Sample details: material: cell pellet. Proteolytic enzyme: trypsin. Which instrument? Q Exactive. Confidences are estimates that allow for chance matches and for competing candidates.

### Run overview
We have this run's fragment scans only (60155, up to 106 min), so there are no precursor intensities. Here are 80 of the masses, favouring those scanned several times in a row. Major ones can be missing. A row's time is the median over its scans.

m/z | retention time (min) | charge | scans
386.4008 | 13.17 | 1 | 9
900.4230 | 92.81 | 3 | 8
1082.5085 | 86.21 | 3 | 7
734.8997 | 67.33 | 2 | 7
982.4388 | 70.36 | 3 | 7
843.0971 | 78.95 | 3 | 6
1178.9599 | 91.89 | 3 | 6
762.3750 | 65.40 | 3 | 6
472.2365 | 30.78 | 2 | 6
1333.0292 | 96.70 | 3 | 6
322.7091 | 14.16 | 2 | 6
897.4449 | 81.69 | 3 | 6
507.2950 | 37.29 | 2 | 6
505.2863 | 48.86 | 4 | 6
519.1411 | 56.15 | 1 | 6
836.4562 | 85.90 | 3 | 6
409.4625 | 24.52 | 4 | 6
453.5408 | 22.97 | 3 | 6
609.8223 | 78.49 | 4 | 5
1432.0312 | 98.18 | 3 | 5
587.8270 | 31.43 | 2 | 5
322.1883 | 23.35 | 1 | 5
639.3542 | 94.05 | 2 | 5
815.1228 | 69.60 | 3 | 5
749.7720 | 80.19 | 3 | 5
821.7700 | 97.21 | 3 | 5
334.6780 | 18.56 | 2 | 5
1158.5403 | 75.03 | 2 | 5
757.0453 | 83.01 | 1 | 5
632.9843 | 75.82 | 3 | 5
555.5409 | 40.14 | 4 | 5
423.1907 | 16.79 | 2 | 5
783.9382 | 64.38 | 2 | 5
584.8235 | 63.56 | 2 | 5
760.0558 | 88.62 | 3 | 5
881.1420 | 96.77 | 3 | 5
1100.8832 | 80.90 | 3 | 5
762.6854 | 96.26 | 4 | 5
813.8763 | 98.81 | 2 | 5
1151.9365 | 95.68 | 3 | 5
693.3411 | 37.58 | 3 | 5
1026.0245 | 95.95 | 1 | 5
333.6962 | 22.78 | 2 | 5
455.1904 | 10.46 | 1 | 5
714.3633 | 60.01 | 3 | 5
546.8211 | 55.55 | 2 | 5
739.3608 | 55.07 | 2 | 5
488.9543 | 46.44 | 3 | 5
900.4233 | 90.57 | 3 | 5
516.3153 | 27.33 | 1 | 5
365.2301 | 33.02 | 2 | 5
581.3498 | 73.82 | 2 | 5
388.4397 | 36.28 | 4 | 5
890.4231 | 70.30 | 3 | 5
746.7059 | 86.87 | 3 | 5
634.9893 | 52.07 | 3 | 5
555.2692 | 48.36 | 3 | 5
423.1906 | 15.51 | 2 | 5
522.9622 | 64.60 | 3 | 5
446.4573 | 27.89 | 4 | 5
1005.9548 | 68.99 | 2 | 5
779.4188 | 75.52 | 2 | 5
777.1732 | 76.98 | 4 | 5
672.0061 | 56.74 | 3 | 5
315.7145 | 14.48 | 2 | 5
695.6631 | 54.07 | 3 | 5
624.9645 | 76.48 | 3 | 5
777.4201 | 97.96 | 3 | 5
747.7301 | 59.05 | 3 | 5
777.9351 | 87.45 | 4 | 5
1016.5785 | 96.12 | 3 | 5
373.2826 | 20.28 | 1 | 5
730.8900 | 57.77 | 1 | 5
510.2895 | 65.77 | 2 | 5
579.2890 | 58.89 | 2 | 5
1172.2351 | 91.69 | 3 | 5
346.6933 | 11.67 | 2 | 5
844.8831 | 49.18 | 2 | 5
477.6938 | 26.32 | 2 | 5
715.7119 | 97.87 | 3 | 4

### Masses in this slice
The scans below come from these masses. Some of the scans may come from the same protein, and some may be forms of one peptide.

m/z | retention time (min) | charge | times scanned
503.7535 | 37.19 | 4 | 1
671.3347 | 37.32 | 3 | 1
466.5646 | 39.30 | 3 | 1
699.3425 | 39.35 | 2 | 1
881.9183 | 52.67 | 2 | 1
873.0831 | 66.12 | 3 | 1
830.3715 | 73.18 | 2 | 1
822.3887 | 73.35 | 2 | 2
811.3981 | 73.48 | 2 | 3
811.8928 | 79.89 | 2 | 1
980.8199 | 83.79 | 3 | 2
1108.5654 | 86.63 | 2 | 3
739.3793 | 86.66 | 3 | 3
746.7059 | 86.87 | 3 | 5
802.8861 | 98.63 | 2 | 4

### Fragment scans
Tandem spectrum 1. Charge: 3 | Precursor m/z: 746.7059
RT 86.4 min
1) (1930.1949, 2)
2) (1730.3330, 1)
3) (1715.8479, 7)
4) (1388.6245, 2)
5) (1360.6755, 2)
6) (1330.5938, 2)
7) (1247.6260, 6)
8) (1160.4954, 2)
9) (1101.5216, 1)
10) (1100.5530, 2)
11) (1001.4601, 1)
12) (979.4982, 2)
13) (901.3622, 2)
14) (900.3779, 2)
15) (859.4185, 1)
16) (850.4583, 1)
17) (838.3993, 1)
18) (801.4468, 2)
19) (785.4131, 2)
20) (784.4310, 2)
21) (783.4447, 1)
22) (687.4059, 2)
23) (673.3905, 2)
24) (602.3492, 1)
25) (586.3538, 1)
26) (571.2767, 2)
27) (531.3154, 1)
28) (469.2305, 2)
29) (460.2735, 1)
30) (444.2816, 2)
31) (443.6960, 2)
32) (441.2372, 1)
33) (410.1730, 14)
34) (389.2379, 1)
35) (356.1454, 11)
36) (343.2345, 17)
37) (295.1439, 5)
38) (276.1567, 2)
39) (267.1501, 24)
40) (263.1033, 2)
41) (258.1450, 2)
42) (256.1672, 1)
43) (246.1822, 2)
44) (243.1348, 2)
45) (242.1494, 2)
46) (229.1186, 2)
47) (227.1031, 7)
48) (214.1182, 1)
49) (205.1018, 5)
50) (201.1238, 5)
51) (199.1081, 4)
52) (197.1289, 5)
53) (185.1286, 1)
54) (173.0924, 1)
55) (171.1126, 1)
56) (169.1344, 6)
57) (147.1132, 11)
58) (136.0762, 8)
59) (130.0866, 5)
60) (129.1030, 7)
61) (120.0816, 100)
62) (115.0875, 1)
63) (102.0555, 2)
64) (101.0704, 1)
Call: FFDLPEEIFVEYTAATPVK with a sodium ion in place of a proton (+21.982 Da); the site is not settled
Est. probability: 90%
Source protein: Class B acid phosphatase (aphA, A0A0B7GUH3, Treponema phagedenis)
Peaks accounted for: imm. E 102.0555; imm. F 120.0816; y(1)-H2O 129.1030; y(1)-NH3 130.0866; imm. Y 136.0762; y(1) 147.1132; internal-PV-CO 169.1344; internal-TP-CO 171.1126; internal-TA 173.0924; internal-PV 197.1289; internal-TP 199.1081; internal-DL-CO 201.1238; internal-PE 227.1031; internal-DL 229.1186; internal-EI 243.1348; y(2) 246.1822; internal-FD 263.1033; a(2) 267.1501; b(2) 295.1439; y(3) 343.2345; internal-PEE 356.1454; b(3) 410.1730; y(4) 444.2816; internal-LPEE 469.2305; y(6) 586.3538; y(7) 687.4059; y(8) 850.4583; y(10) 1100.5530; y(11) 1247.6260; b(11) 1388.6245; y(15) 1715.8479

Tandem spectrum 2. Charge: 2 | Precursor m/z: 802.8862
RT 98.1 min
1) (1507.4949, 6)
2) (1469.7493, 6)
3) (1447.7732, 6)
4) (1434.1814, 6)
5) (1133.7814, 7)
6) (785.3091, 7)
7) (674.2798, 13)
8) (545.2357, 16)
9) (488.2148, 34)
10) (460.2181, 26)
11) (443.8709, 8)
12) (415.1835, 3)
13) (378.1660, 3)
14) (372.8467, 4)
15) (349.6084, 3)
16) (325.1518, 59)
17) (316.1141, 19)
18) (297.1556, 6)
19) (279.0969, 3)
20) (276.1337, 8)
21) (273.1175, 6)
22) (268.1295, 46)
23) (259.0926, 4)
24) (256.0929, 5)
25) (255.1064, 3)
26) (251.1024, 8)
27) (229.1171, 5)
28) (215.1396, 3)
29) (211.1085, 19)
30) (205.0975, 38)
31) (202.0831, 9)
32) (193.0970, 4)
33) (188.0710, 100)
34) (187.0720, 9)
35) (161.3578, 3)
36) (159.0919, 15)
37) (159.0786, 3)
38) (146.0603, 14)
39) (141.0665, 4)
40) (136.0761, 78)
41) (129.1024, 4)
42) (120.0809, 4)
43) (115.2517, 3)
Call: LN[Ammonia-loss]GGYGEEVLINSAW
Est. probability: 75%
Source protein: Class B acid phosphatase (aphA, A0A0B7GUH3, Treponema phagedenis), if the peptide is right
Peaks accounted for: imm. Y 136.0761; internal-SA-H2O 141.0665; internal-SA 159.0786; imm. W 159.0919; internal-GE 187.0720; b(2)-H2O 193.0970; internal-NS 202.0831; y(1) 205.0975; b(2) 211.1085; internal-EV 229.1171; b(3)-NH3 251.1024; internal-EE 259.0926; b(3) 268.1295; internal-NSA 273.1175; y(2) 276.1337; a(4) 297.1556; internal-GEE 316.1141; b(4) 325.1518; internal-GEEV 415.1835; a(5) 460.2181; b(5) 488.2148; b(6) 545.2357; b(7) 674.2798; b(8)-H2O 785.3091

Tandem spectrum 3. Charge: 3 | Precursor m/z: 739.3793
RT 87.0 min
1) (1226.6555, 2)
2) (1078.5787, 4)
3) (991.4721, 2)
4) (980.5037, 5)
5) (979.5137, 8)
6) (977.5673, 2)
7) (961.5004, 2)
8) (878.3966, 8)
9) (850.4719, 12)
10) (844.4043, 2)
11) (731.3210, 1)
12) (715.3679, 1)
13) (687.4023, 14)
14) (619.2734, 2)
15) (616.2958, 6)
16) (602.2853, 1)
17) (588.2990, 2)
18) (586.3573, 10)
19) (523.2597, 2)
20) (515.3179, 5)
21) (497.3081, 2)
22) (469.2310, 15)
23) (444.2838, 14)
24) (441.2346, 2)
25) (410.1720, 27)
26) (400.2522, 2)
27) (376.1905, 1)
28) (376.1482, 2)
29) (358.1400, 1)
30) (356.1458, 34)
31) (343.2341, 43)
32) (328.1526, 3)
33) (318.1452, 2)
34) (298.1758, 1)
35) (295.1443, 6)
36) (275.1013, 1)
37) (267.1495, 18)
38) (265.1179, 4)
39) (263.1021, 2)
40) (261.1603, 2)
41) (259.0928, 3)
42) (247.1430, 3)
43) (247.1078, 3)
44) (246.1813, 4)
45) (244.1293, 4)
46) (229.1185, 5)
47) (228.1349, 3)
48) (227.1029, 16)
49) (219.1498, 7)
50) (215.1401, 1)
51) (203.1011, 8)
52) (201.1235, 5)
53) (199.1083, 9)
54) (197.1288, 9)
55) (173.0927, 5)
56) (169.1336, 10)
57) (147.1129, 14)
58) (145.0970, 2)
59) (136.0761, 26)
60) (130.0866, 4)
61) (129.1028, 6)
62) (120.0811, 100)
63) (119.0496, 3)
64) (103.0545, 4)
Against scan 1, the neutral mass is about 21.98 Da lighter. The peaks in common include scan 1's b(3), y(1), y(2), y(3), y(4), y(6), y(7) and y(8). Moved by the same mass: that scan's y(10) to 1078.5787.
Call: FFDLPEEIFVEYTAATPVK
Est. probability: 99%
Source protein: Class B acid phosphatase (aphA, A0A0B7GUH3, Treponema phagedenis)
Peaks accounted for: imm. F 120.0811; y(1)-H2O 129.1028; y(1)-NH3 130.0866; imm. Y 136.0761; internal-TA-CO 145.0970; y(1) 147.1129; internal-PV-CO 169.1336; internal-TA 173.0927; internal-PV 197.1288; internal-TP 199.1083; internal-DL-CO 201.1235; internal-FV-CO 219.1498; internal-PE 227.1029; internal-DL 229.1185; internal-TAA 244.1293; y(2) 246.1813; internal-YT-H2O 247.1078; internal-FV 247.1430; internal-EE 259.0928; internal-IF 261.1603; internal-FD 263.1021; internal-YT 265.1179; a(2) 267.1495; b(2) 295.1443; internal-TPV 298.1758; y(3) 343.2341; internal-PEE 356.1458; internal-FDL 376.1905; b(3) 410.1720; y(4) 444.2838; internal-LPEE 469.2310; y(5)-H2O 497.3081; y(5) 515.3179; b(4) 523.2597; y(6) 586.3573; internal-PEEIF 616.2958; y(7) 687.4023; internal-PEEIFV 715.3679; y(8) 850.4719; b(7) 878.3966; y(17)++ 961.5004; y(9) 979.5137; b(8) 991.4721; y(10) 1078.5787

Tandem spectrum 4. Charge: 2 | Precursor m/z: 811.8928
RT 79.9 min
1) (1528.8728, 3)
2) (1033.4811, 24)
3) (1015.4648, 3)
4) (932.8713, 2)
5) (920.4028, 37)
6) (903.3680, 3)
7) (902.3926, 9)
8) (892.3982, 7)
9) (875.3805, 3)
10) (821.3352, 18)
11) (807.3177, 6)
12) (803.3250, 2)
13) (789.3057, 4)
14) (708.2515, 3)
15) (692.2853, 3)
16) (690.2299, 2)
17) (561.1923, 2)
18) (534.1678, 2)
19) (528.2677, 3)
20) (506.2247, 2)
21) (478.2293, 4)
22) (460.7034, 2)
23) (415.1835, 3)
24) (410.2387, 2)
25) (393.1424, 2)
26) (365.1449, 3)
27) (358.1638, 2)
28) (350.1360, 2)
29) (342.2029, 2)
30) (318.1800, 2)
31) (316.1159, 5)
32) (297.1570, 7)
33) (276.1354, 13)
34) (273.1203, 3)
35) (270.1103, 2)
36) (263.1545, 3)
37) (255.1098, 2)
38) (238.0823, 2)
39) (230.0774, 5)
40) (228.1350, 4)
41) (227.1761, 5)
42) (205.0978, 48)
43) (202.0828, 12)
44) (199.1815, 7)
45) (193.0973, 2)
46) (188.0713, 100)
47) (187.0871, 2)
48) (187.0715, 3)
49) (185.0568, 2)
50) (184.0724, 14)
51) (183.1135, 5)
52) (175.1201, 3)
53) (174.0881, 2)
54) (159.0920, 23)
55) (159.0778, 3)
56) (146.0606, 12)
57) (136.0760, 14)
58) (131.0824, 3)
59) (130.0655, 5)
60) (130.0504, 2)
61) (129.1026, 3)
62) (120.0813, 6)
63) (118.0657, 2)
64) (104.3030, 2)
Call: LN[Deamidated]GGYGEEVLINSAW
Est. probability: 65%
Source protein: Class B acid phosphatase (aphA, A0A0B7GUH3, Treponema phagedenis), if the peptide is right
Peaks accounted for: internal-SA-CO 131.0824; imm. Y 136.0760; internal-SA 159.0778; imm. W 159.0920; internal-NS-CO 174.0881; internal-NS-H2O 184.0724; internal-GE 187.0715; y(1)-H2O 187.0871; internal-LI-CO 199.1815; internal-NS 202.0828; y(1) 205.0978; internal-LI 227.1761; internal-IN 228.1350; internal-N[Deamidated]GG 230.0774; internal-NSA-H2O 255.1098; internal-NSA 273.1203; y(2) 276.1354; internal-GEE 316.1159; internal-EVL 342.2029; internal-YGE 350.1360; internal-EEV 358.1638; internal-N[Deamidated]GGY 393.1424; internal-GEEV 415.1835; a(5) 478.2293; b(5) 506.2247; b(7) 692.2853; b(8)-H2O 803.3250; b(8) 821.3352; b(9)-H2O 902.3926; b(9)-NH3 903.3680; b(9) 920.4028; b(10)-H2O 1015.4648; b(10) 1033.4811

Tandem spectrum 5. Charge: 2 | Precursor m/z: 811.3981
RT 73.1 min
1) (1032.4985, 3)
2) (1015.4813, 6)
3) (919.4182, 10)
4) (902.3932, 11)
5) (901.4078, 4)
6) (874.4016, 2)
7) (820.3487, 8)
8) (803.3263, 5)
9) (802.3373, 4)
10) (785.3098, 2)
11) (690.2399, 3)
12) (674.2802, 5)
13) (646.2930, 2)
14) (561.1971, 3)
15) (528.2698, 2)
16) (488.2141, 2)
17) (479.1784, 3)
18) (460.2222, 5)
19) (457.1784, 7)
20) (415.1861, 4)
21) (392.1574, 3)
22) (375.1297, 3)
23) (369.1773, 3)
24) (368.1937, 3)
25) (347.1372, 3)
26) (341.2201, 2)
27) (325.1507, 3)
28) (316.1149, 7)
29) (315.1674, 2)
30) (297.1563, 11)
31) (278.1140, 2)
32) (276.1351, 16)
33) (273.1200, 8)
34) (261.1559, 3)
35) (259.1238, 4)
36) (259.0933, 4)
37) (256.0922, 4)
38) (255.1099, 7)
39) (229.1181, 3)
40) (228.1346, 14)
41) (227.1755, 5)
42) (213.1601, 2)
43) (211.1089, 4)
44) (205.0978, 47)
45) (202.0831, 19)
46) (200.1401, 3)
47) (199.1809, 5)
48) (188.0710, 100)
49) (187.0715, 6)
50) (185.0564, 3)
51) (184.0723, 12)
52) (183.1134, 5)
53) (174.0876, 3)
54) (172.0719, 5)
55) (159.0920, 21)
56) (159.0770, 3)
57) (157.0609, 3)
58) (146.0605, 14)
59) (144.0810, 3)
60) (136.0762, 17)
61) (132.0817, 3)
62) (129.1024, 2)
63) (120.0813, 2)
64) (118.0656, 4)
Call: LNGGYGEEVLINSAW
Est. probability: 85%
Source protein: Class B acid phosphatase (aphA, A0A0B7GUH3, Treponema phagedenis)
Peaks accounted for: imm. Y 136.0762; imm. W 159.0920; a(2) 200.1401; y(1) 205.0978; b(2)-NH3 211.1089; b(2) 228.1346; internal-NSA-H2O 255.1099; internal-NSA 273.1200; y(2) 276.1351; internal-GGY 278.1140; internal-INS-H2O 297.1563; internal-INS 315.1674; internal-GEE 316.1149; b(4)-NH3 325.1507; internal-LIN 341.2201; internal-NGGY 392.1574; internal-GEEV 415.1861; internal-YGEE 479.1784; b(5)-NH3 488.2141; b(7)-NH3 674.2802; b(8)-H2O 802.3373; b(8)-NH3 803.3263; b(8) 820.3487; b(9)-H2O 901.4078; b(9)-NH3 902.3932; b(9) 919.4182; b(10)-NH3 1015.4813; b(10) 1032.4985

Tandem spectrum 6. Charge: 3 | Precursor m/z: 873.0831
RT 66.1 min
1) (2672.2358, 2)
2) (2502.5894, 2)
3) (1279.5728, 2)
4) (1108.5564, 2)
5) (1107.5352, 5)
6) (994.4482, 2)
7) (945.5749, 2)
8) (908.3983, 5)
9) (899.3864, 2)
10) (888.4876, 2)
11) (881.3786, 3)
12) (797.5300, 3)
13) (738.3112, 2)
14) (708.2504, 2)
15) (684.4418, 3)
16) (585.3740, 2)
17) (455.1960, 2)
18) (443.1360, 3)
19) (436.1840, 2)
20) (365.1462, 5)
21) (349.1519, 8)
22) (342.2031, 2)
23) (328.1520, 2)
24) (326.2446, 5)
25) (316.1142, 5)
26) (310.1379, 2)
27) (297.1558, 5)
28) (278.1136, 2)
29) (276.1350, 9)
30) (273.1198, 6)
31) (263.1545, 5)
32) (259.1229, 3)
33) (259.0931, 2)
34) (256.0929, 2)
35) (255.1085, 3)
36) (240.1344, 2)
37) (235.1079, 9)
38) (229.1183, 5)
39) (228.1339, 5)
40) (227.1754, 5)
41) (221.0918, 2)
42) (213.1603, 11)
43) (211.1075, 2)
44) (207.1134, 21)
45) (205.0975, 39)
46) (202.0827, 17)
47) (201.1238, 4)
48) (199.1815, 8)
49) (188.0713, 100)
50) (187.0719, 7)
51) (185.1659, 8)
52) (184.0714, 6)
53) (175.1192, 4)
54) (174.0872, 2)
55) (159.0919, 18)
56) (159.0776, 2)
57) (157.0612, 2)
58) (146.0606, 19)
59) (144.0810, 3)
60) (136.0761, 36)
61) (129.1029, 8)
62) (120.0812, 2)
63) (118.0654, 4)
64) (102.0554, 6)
Call: AYNSTNSQKLN[Deamidated]GGYGEEVLINSAW via the M+1 peak
Est. probability: 80%
Next best: AYNSTNSQKLNGGYGEEVLIN[Deamidated]SAW via the M+1 peak (5%)
Source protein: Class B acid phosphatase (aphA, A0A0B7GUH3, Treponema phagedenis)
Peaks accounted for (top candidate): imm. E 102.0554; imm. Y 136.0761; imm. W 159.0919; y(1) 205.0975; a(2) 207.1134; b(2) 235.1079; internal-NSA-H2O 255.1085; internal-NSA 273.1198; y(2) 276.1350; internal-GGY 278.1136; internal-GEE 316.1142; internal-VLI 326.2446; internal-EVL 342.2031; b(3) 349.1519; internal-YNS 365.1462; b(4) 436.1840; b(7) 738.3112; b(17)-NH3++ 899.3864; b(10) 1107.5352

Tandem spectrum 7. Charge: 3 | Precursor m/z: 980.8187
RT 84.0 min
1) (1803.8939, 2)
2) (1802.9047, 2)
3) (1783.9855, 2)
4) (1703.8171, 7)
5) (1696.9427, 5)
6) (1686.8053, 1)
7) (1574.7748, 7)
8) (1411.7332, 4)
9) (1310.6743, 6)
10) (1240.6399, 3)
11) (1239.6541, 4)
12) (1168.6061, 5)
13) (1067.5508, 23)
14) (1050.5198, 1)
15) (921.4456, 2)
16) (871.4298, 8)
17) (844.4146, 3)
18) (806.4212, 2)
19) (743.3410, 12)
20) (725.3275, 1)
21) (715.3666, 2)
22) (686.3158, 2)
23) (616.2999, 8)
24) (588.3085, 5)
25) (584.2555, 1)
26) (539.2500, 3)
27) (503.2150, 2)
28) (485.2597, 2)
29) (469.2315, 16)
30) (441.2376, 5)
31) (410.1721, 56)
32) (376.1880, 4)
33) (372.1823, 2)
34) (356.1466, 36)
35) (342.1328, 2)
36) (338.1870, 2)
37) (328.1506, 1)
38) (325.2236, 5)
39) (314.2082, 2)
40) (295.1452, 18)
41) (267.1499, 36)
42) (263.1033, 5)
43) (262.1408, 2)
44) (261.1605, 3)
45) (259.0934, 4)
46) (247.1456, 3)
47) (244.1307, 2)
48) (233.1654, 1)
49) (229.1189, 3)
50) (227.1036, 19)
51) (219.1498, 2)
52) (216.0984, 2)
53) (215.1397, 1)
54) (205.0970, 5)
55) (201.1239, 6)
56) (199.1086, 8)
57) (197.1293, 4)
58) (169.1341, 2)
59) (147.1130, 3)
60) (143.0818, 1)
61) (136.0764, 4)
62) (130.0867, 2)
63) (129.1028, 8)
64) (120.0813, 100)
Relative to scan 3, the neutral mass is about 724.32 Da heavier. Recurring here: that scan's b(2), b(3) and y(1). Moved by the same mass: that scan's y(3) to 1067.5508 (y(9) here), y(4) to 1168.6061 (y(10) here), y(5) to 1239.6541 (y(11) here), y(6) to 1310.6743 (y(12) here), y(7) to 1411.7332 (y(13) here).
Call: FFDLPEEIFVEYTAATPVKGFNYDK
Est. probability: 99%
Source protein: Class B acid phosphatase (aphA, A0A0B7GUH3, Treponema phagedenis)
Peaks accounted for: imm. F 120.0813; y(1)-H2O 129.1028; y(1)-NH3 130.0867; imm. Y 136.0764; internal-AA 143.0818; y(1) 147.1130; internal-PV-CO 169.1341; internal-PV 197.1293; internal-TP 199.1086; internal-DL-CO 201.1239; internal-GF 205.0970; internal-FV-CO 219.1498; internal-PE 227.1036; internal-DL 229.1189; internal-IF-CO 233.1654; y(2)-H2O 244.1307; internal-FV 247.1456; internal-EE 259.0934; internal-IF 261.1605; y(2) 262.1408; internal-FD 263.1033; a(2) 267.1499; b(2) 295.1452; internal-PVK 325.2236; internal-PEE 356.1466; internal-FDL 376.1880; b(3) 410.1721; internal-LPEE 469.2315; y(4) 539.2500; internal-PEEIF 616.2999; y(5) 686.3158; internal-PEEIFV 715.3666; y(6)-H2O 725.3275; y(6) 743.3410; y(7) 871.4298; y(9)-NH3 1050.5198; y(9) 1067.5508; y(10) 1168.6061; y(11) 1239.6541; y(12) 1310.6743; y(13) 1411.7332; y(14) 1574.7748; y(15)-NH3 1686.8053; y(15) 1703.8171; y(16) 1802.9047; y(16) M+1 1803.8939

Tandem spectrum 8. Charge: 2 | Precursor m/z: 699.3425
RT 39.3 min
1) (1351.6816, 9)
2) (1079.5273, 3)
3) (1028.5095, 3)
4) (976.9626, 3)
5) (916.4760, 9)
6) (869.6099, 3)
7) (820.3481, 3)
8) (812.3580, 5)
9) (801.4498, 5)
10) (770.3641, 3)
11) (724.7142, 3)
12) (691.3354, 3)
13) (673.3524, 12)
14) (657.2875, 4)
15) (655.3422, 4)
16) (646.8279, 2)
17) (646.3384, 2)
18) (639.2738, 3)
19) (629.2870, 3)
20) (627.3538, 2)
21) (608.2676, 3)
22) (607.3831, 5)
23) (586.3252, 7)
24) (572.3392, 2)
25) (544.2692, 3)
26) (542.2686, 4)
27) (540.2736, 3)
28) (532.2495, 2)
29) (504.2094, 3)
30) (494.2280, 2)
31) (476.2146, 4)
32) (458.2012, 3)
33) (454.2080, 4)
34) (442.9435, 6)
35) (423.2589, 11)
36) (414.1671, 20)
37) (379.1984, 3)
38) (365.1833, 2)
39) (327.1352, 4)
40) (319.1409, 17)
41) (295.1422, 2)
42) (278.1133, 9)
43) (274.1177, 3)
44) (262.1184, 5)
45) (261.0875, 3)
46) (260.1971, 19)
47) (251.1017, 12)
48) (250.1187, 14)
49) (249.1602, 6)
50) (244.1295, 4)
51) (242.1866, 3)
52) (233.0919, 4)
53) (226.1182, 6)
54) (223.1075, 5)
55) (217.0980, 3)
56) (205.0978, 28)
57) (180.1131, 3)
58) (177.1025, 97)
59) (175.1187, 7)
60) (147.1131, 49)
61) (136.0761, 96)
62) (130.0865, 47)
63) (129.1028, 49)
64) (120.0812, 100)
Call: GFNYDKSYYIK
Est. probability: 99%
Source protein: Class B acid phosphatase (aphA, A0A0B7GUH3, Treponema phagedenis)
Peaks accounted for: imm. F 120.0812; y(1)-H2O 129.1028; y(1)-NH3 130.0865; imm. Y 136.0761; y(1) 147.1131; a(2) 177.1025; b(2) 205.0978; internal-SY-CO 223.1075; internal-SY-H2O 233.0919; y(2)-H2O 242.1866; internal-DK 244.1295; internal-NY-CO 250.1187; internal-SY 251.1017; y(2) 260.1971; internal-FN 262.1184; internal-NY 278.1133; b(3) 319.1409; internal-YY 327.1352; internal-KSY 379.1984; internal-SYY 414.1671; y(3) 423.2589; internal-YDKS 494.2280; y(8)++ 540.2736; y(4) 586.3252; y(5)-H2O 655.3422; y(5) 673.3524; y(6) 801.4498; b(7) 812.3580; y(7) 916.4760; y(8) 1079.5273

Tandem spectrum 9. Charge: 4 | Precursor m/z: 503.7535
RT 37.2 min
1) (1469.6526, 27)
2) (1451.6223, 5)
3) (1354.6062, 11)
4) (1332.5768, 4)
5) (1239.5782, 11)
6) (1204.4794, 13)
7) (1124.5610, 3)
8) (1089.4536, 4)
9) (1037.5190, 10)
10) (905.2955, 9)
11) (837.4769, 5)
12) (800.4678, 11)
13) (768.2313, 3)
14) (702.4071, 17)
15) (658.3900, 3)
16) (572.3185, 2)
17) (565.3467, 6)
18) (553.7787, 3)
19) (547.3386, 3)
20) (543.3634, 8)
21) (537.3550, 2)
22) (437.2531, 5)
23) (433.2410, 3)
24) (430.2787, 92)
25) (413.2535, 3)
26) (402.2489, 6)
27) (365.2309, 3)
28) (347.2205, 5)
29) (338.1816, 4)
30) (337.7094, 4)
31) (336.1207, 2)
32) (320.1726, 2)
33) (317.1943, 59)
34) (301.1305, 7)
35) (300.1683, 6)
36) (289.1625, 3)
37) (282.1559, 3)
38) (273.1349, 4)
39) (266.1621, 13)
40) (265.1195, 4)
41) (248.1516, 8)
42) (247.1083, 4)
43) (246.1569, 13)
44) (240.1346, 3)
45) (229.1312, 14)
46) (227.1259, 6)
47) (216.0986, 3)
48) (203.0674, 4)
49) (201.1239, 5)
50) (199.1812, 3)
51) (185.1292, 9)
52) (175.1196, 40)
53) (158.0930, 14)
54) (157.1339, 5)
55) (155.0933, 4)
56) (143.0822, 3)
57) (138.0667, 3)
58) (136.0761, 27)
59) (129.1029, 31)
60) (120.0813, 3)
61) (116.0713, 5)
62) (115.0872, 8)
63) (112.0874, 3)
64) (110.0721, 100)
Call: HKVSIHYGDSDDDILAAR
Est. probability: 99%
Source protein: Class B acid phosphatase (aphA, A0A0B7GUH3, Treponema phagedenis)
Peaks accounted for: imm. H 110.0721; imm. R-NH3 112.0874; internal-AA-CO 115.0872; imm. Y 136.0761; internal-AA 143.0822; internal-LA-CO 157.1339; y(1)-NH3 158.0930; y(1) 175.1196; internal-LA 185.1292; internal-SI 201.1239; internal-DS 203.0674; y(2)-NH3 229.1312; y(2) 246.1569; b(2)-H2O 248.1516; b(2) 266.1621; internal-HY-CO 273.1349; b(7)+++ 289.1625; y(3)-NH3 300.1683; internal-HY 301.1305; y(3) 317.1943; internal-SIH-H2O 320.1726; internal-YGD 336.1207; internal-SIH 338.1816; b(3)-H2O 347.2205; b(3) 365.2309; y(4)-NH3 413.2535; y(4) 430.2787; b(7)++ 433.2410; internal-VSIH 437.2531; a(5) 537.3550; y(5) 543.3634; b(5)-H2O 547.3386; b(10)-H2O++ 553.7787; b(5) 565.3467; y(6) 658.3900; b(6) 702.4071; b(9) 1037.5190; b(10) 1124.5610; b(11) 1239.5782; b(12) 1354.6062; b(13)-H2O 1451.6223

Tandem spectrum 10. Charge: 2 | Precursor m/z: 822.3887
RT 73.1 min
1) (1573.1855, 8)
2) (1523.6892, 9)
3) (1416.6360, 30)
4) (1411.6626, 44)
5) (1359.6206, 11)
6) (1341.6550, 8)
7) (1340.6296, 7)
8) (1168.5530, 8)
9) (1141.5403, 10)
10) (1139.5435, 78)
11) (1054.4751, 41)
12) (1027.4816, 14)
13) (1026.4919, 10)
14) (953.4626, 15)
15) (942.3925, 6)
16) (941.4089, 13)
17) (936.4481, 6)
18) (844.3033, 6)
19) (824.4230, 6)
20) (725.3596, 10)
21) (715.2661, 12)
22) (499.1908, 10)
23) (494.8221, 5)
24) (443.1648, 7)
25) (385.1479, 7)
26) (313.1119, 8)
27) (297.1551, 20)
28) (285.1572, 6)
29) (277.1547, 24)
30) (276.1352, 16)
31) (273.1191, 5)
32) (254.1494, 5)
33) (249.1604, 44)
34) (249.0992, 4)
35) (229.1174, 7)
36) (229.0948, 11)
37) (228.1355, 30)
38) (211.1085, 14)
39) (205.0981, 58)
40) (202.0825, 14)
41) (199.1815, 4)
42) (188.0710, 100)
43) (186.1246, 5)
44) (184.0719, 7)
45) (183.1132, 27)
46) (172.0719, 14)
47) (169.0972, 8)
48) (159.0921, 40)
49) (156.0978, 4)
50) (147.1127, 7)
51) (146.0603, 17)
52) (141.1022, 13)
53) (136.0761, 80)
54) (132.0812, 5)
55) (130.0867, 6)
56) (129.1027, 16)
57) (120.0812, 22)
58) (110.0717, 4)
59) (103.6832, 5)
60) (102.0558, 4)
Call: no confident match

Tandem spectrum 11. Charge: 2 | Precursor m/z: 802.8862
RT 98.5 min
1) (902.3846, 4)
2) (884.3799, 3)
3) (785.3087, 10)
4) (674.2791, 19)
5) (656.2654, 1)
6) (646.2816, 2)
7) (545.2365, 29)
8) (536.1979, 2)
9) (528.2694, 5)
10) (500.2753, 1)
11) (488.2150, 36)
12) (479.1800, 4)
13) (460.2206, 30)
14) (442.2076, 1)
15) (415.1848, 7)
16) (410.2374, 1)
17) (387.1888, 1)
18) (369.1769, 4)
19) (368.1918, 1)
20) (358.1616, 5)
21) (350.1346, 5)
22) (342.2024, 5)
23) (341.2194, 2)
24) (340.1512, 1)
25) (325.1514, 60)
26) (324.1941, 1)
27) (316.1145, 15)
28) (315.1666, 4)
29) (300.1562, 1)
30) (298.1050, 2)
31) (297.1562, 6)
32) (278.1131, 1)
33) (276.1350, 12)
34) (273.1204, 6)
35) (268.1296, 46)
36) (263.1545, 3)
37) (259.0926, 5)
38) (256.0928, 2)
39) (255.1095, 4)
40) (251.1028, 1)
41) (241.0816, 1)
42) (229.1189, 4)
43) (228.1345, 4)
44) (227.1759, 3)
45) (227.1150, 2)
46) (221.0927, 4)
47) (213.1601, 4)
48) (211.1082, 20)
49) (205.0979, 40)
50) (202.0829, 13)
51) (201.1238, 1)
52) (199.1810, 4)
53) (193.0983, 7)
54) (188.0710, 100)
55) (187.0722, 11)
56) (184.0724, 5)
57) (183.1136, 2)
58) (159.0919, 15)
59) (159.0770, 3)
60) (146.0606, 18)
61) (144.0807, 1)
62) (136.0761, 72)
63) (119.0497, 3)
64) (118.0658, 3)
Relative to scan 5, this peptide measures about 17.02 Da lighter. Recurring here: that scan's y(1) and y(2). Moved by the same mass: that scan's b(2) to 211.1082, b(9) to 902.3846.
Call: LN[Ammonia-loss]GGYGEEVLINSAW
Est. probability: 70%
Source protein: Class B acid phosphatase (aphA, A0A0B7GUH3, Treponema phagedenis), if the peptide is right
Peaks accounted for: imm. Y 136.0761; internal-SA 159.0770; imm. W 159.0919; a(2) 183.1136; internal-NS-H2O 184.0724; internal-GE 187.0722; b(2)-H2O 193.0983; internal-LI-CO 199.1810; internal-EV-CO 201.1238; internal-NS 202.0829; y(1) 205.0979; b(2) 211.1082; internal-VL 213.1601; internal-GY 221.0927; internal-LI 227.1759; internal-IN 228.1345; internal-EV 229.1189; internal-EE-H2O 241.0816; b(3)-NH3 251.1028; internal-NSA-H2O 255.1095; internal-EE 259.0926; b(3) 268.1296; internal-NSA 273.1204; y(2) 276.1350; internal-GGY 278.1131; a(4) 297.1562; internal-GEE-H2O 298.1050; internal-INS 315.1666; internal-GEE 316.1145; internal-EVL-H2O 324.1941; b(4) 325.1514; internal-EEV-H2O 340.1512; internal-LIN 341.2194; internal-EVL 342.2024; internal-YGE 350.1346; internal-EEV 358.1616; internal-GEEV 415.1848; a(5) 460.2206; internal-YGEE 479.1800; b(5) 488.2150; b(6) 545.2365; a(7) 646.2816; b(7)-H2O 656.2654; b(7) 674.2791; b(8)-H2O 785.3087; b(9)-H2O 884.3799; b(9) 902.3846

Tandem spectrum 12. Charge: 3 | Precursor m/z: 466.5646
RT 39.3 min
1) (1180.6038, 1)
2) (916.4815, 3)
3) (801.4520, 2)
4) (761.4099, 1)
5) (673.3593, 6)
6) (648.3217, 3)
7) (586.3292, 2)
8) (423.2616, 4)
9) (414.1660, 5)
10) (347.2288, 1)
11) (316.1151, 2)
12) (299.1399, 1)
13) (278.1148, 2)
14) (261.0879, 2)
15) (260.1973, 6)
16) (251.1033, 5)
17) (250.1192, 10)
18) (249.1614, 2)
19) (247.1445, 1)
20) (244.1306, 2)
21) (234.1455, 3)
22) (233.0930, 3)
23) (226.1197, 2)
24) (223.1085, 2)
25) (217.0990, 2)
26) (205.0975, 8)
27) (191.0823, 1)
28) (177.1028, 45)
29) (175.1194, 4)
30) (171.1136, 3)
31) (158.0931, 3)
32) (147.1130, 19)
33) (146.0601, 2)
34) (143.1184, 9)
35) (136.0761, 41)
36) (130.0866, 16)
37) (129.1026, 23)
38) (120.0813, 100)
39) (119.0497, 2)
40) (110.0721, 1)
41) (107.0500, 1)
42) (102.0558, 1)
Same neutral mass as scan 8, in a different charge state and at about the same time. The peaks in common include that scan's b(2), y(1), y(2), y(3), y(4), y(5), y(6) and y(7).
Call: GFNYDKSYYIK
Est. probability: 99%
Source protein: Class B acid phosphatase (aphA, A0A0B7GUH3, Treponema phagedenis)
Peaks accounted for: imm. F 120.0813; y(1)-H2O 129.1026; y(1)-NH3 130.0866; imm. Y 136.0761; y(1) 147.1130; a(2) 177.1028; b(2) 205.0975; internal-SY-CO 223.1085; internal-SY-H2O 233.0930; internal-DK 244.1306; internal-NY-CO 250.1192; internal-SY 251.1033; y(2) 260.1973; internal-NY 278.1148; internal-SYY 414.1660; y(3) 423.2616; y(4) 586.3292; y(5) 673.3593; y(6) 801.4520; y(7) 916.4815

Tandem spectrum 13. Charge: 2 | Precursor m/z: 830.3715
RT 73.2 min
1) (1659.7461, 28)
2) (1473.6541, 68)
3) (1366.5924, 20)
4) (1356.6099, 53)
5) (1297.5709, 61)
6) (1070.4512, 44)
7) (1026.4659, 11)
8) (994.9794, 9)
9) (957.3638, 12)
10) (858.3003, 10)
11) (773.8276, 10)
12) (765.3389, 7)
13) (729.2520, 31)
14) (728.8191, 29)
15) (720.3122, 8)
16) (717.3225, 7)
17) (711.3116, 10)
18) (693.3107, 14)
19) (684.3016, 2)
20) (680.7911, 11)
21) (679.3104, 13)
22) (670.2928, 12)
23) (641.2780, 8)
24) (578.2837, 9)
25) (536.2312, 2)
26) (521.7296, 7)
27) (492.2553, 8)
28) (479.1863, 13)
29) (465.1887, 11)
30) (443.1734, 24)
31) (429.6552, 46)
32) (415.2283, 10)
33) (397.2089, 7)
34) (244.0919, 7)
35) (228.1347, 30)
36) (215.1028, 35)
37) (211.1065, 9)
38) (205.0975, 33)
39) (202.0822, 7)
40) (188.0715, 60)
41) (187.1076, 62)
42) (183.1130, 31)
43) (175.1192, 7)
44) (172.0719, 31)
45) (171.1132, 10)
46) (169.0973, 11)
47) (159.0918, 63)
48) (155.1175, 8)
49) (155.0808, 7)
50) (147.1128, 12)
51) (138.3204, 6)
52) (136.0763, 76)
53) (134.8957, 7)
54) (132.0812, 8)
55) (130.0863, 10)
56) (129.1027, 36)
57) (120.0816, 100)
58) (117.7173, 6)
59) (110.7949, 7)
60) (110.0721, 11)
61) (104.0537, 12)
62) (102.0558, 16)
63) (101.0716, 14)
Compared with scan 5, this peptide measures about 37.95 Da heavier. Shared peaks include scan 5's b(2) and y(1). Shifted by that mass: scan 5's b(8) to 858.3003, b(9) to 957.3638, b(10) to 1070.4512.
Call: LNGGYGEEVLINSAW + a calcium ion in place of two protons (+37.947 Da) (site open)
Est. probability: 90%
Source protein: Class B acid phosphatase (aphA, A0A0B7GUH3, Treponema phagedenis)
Peaks accounted for: imm. E 102.0558; imm. Y 136.0763; imm. W 159.0918; y(1) 205.0975; b(2)-NH3 211.1065; b(2) 228.1347; b(7) 729.2520; b(8) 858.3003; b(9) 957.3638; b(10) 1070.4512; b(12) 1297.5709; b(13)-H2O 1366.5924; precursor 1659.7461

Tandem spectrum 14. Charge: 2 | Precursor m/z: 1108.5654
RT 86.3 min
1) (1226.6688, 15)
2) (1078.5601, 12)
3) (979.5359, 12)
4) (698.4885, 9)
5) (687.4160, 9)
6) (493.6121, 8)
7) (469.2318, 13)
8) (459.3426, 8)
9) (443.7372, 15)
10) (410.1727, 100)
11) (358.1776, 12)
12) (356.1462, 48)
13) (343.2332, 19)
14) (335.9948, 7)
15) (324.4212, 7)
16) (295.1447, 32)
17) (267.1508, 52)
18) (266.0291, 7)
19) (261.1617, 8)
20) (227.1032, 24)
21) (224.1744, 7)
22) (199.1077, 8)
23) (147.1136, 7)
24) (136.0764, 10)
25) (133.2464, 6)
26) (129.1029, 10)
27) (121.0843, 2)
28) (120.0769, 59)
Same neutral mass as scan 3, at another charge. Shared peaks include that scan's b(2), b(3), y(1), y(3), y(7) and y(10).
Call: FFDLPEEIFVEYTAATPVK
Est. probability: 90%
Source protein: Class B acid phosphatase (aphA, A0A0B7GUH3, Treponema phagedenis)
Peaks accounted for: y(1)-H2O 129.1029; imm. Y 136.0764; y(1) 147.1136; internal-TP 199.1077; internal-PE 227.1032; internal-IF 261.1617; a(2) 267.1508; b(2) 295.1447; y(3) 343.2332; internal-PEE 356.1462; b(3) 410.1727; internal-LPEE 469.2318; y(7) 687.4160; y(10) 1078.5601

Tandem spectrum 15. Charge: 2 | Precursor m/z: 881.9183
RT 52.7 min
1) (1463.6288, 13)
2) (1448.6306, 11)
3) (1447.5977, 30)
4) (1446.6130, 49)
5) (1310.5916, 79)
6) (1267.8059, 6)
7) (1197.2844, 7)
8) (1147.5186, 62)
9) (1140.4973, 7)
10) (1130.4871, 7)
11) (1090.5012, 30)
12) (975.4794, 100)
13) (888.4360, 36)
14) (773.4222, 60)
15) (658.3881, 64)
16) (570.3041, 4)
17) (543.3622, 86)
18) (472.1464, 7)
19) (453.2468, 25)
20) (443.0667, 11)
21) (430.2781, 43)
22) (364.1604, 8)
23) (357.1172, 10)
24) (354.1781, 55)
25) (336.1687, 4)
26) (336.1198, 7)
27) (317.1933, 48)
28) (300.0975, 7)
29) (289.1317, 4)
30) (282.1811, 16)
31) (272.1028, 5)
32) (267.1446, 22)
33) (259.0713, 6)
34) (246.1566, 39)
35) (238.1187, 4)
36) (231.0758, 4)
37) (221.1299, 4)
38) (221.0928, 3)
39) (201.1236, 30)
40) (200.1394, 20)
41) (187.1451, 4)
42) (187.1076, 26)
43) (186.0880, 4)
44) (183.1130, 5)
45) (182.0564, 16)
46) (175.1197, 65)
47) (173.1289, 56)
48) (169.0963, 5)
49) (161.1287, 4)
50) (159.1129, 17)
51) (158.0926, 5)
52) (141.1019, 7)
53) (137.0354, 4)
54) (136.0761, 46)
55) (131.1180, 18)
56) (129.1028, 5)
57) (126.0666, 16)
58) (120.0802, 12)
Relative to scan 9, this peptide measures about 249.16 Da lighter. The peaks in common include scan 9's y(1), y(2), y(3), y(4), y(5) and y(6). Shifted by that mass: scan 9's b(6) to 453.2468 (b(4) here).
Call: VSIH[Oxidation]YGDSDDDILAAR
Est. probability: 90%
Source protein: Class B acid phosphatase (aphA, A0A0B7GUH3, Treponema phagedenis)
Peaks accounted for: imm. Y 136.0761; y(1)-NH3 158.0926; a(2) 159.1129; b(2)-H2O 169.0963; internal-SI-CO 173.1289; y(1) 175.1197; internal-SI-H2O 183.1130; b(2) 187.1076; internal-SI 201.1236; internal-YG 221.0928; y(2) 246.1566; internal-IH[Oxidation] 267.1446; b(3)-H2O 282.1811; y(3) 317.1933; internal-YGD 336.1198; internal-SIH[Oxidation]-H2O 336.1687; internal-SIH[Oxidation] 354.1781; y(4) 430.2781; b(4) 453.2468; y(5) 543.3622; y(6) 658.3881; y(7) 773.4222; y(8) 888.4360; y(9) 975.4794; y(10) 1090.5012; y(11)-NH3 1130.4871; y(11) 1147.5186; y(12) 1310.5916; y(13) 1463.6288

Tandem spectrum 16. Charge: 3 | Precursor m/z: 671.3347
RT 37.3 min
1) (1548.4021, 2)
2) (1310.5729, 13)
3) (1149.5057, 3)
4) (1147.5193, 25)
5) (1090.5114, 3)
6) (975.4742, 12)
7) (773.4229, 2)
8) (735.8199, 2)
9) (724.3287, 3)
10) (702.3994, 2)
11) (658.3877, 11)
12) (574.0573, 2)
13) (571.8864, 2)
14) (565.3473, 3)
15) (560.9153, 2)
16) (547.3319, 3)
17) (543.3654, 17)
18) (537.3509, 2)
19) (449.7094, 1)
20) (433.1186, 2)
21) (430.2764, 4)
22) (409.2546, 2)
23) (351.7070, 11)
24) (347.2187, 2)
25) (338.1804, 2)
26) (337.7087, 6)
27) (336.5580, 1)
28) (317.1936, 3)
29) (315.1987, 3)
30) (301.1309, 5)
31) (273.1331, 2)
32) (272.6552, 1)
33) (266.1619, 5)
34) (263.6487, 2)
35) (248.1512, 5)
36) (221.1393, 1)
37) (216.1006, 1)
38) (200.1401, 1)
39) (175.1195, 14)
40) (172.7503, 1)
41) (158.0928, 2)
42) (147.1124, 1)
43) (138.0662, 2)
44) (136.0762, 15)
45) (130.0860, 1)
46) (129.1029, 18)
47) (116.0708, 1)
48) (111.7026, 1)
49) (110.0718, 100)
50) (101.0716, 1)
The same neutral mass as scan 9, at another charge and at about the same time. Shared peaks include scan 9's b(2), b(5), b(6), y(1), y(3), y(4), y(5) and y(6).
Call: HKVSIHYGDSDDDILAAR
Est. probability: 99%
Source protein: Class B acid phosphatase (aphA, A0A0B7GUH3, Treponema phagedenis)
Peaks accounted for: imm. H 110.0718; imm. Y 136.0762; y(1)-NH3 158.0928; y(1) 175.1195; b(2)-H2O 248.1512; b(2) 266.1619; internal-HY-CO 273.1331; internal-HY 301.1309; y(3) 317.1936; internal-SIH 338.1804; b(3)-H2O 347.2187; b(6)++ 351.7070; y(4) 430.2764; internal-DSDD 433.1186; a(5) 537.3509; y(5) 543.3654; b(5)-H2O 547.3319; b(5) 565.3473; y(6) 658.3877; b(6) 702.3994; y(13)++ 724.3287; y(7) 773.4229; y(9) 975.4742; y(10) 1090.5114; y(11) 1147.5193; y(12) 1310.5729

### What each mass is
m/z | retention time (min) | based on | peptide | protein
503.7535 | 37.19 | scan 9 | HKVSIHYGDSDDDILAAR | aphA
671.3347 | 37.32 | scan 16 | HKVSIHYGDSDDDILAAR | aphA
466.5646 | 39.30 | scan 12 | GFNYDKSYYIK | aphA
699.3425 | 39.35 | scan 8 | GFNYDKSYYIK | aphA
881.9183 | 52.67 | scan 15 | VSIH[Oxidation]YGDSDDDILAAR | aphA
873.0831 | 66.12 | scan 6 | AYNSTNSQKLN[Deamidated]GGYGEEVLINSAW via the M+1 peak (uncertain) | aphA
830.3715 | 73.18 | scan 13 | LNGGYGEEVLINSAW plus a calcium ion in place of two protons (+37.947 Da), site not determined | aphA
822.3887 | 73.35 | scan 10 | unassigned | -
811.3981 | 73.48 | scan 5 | LNGGYGEEVLINSAW | aphA
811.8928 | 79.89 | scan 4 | LN[Deamidated]GGYGEEVLINSAW (uncertain) | aphA, if the peptide is right
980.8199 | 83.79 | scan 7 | FFDLPEEIFVEYTAATPVKGFNYDK | aphA
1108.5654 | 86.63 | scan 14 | FFDLPEEIFVEYTAATPVK | aphA
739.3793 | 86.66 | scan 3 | FFDLPEEIFVEYTAATPVK | aphA
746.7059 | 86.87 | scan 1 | FFDLPEEIFVEYTAATPVK and a sodium ion in place of a proton (+21.982 Da), position not fixed by the fragments | aphA
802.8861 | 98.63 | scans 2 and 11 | LN[Ammonia-loss]GGYGEEVLINSAW (uncertain) | aphA, if the peptide is right

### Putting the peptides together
- Scans 1, 3, 5, 6, 7, 8, 9, 12, 13, 14, 15 and 16: 7 peptides of Class B acid phosphatase (aphA, A0A0B7GUH3, Treponema phagedenis). These scans cover residues 169-198, 200-217 and 229-252 of its 252 residues. Scans 2, 4 and 11 may belong here too.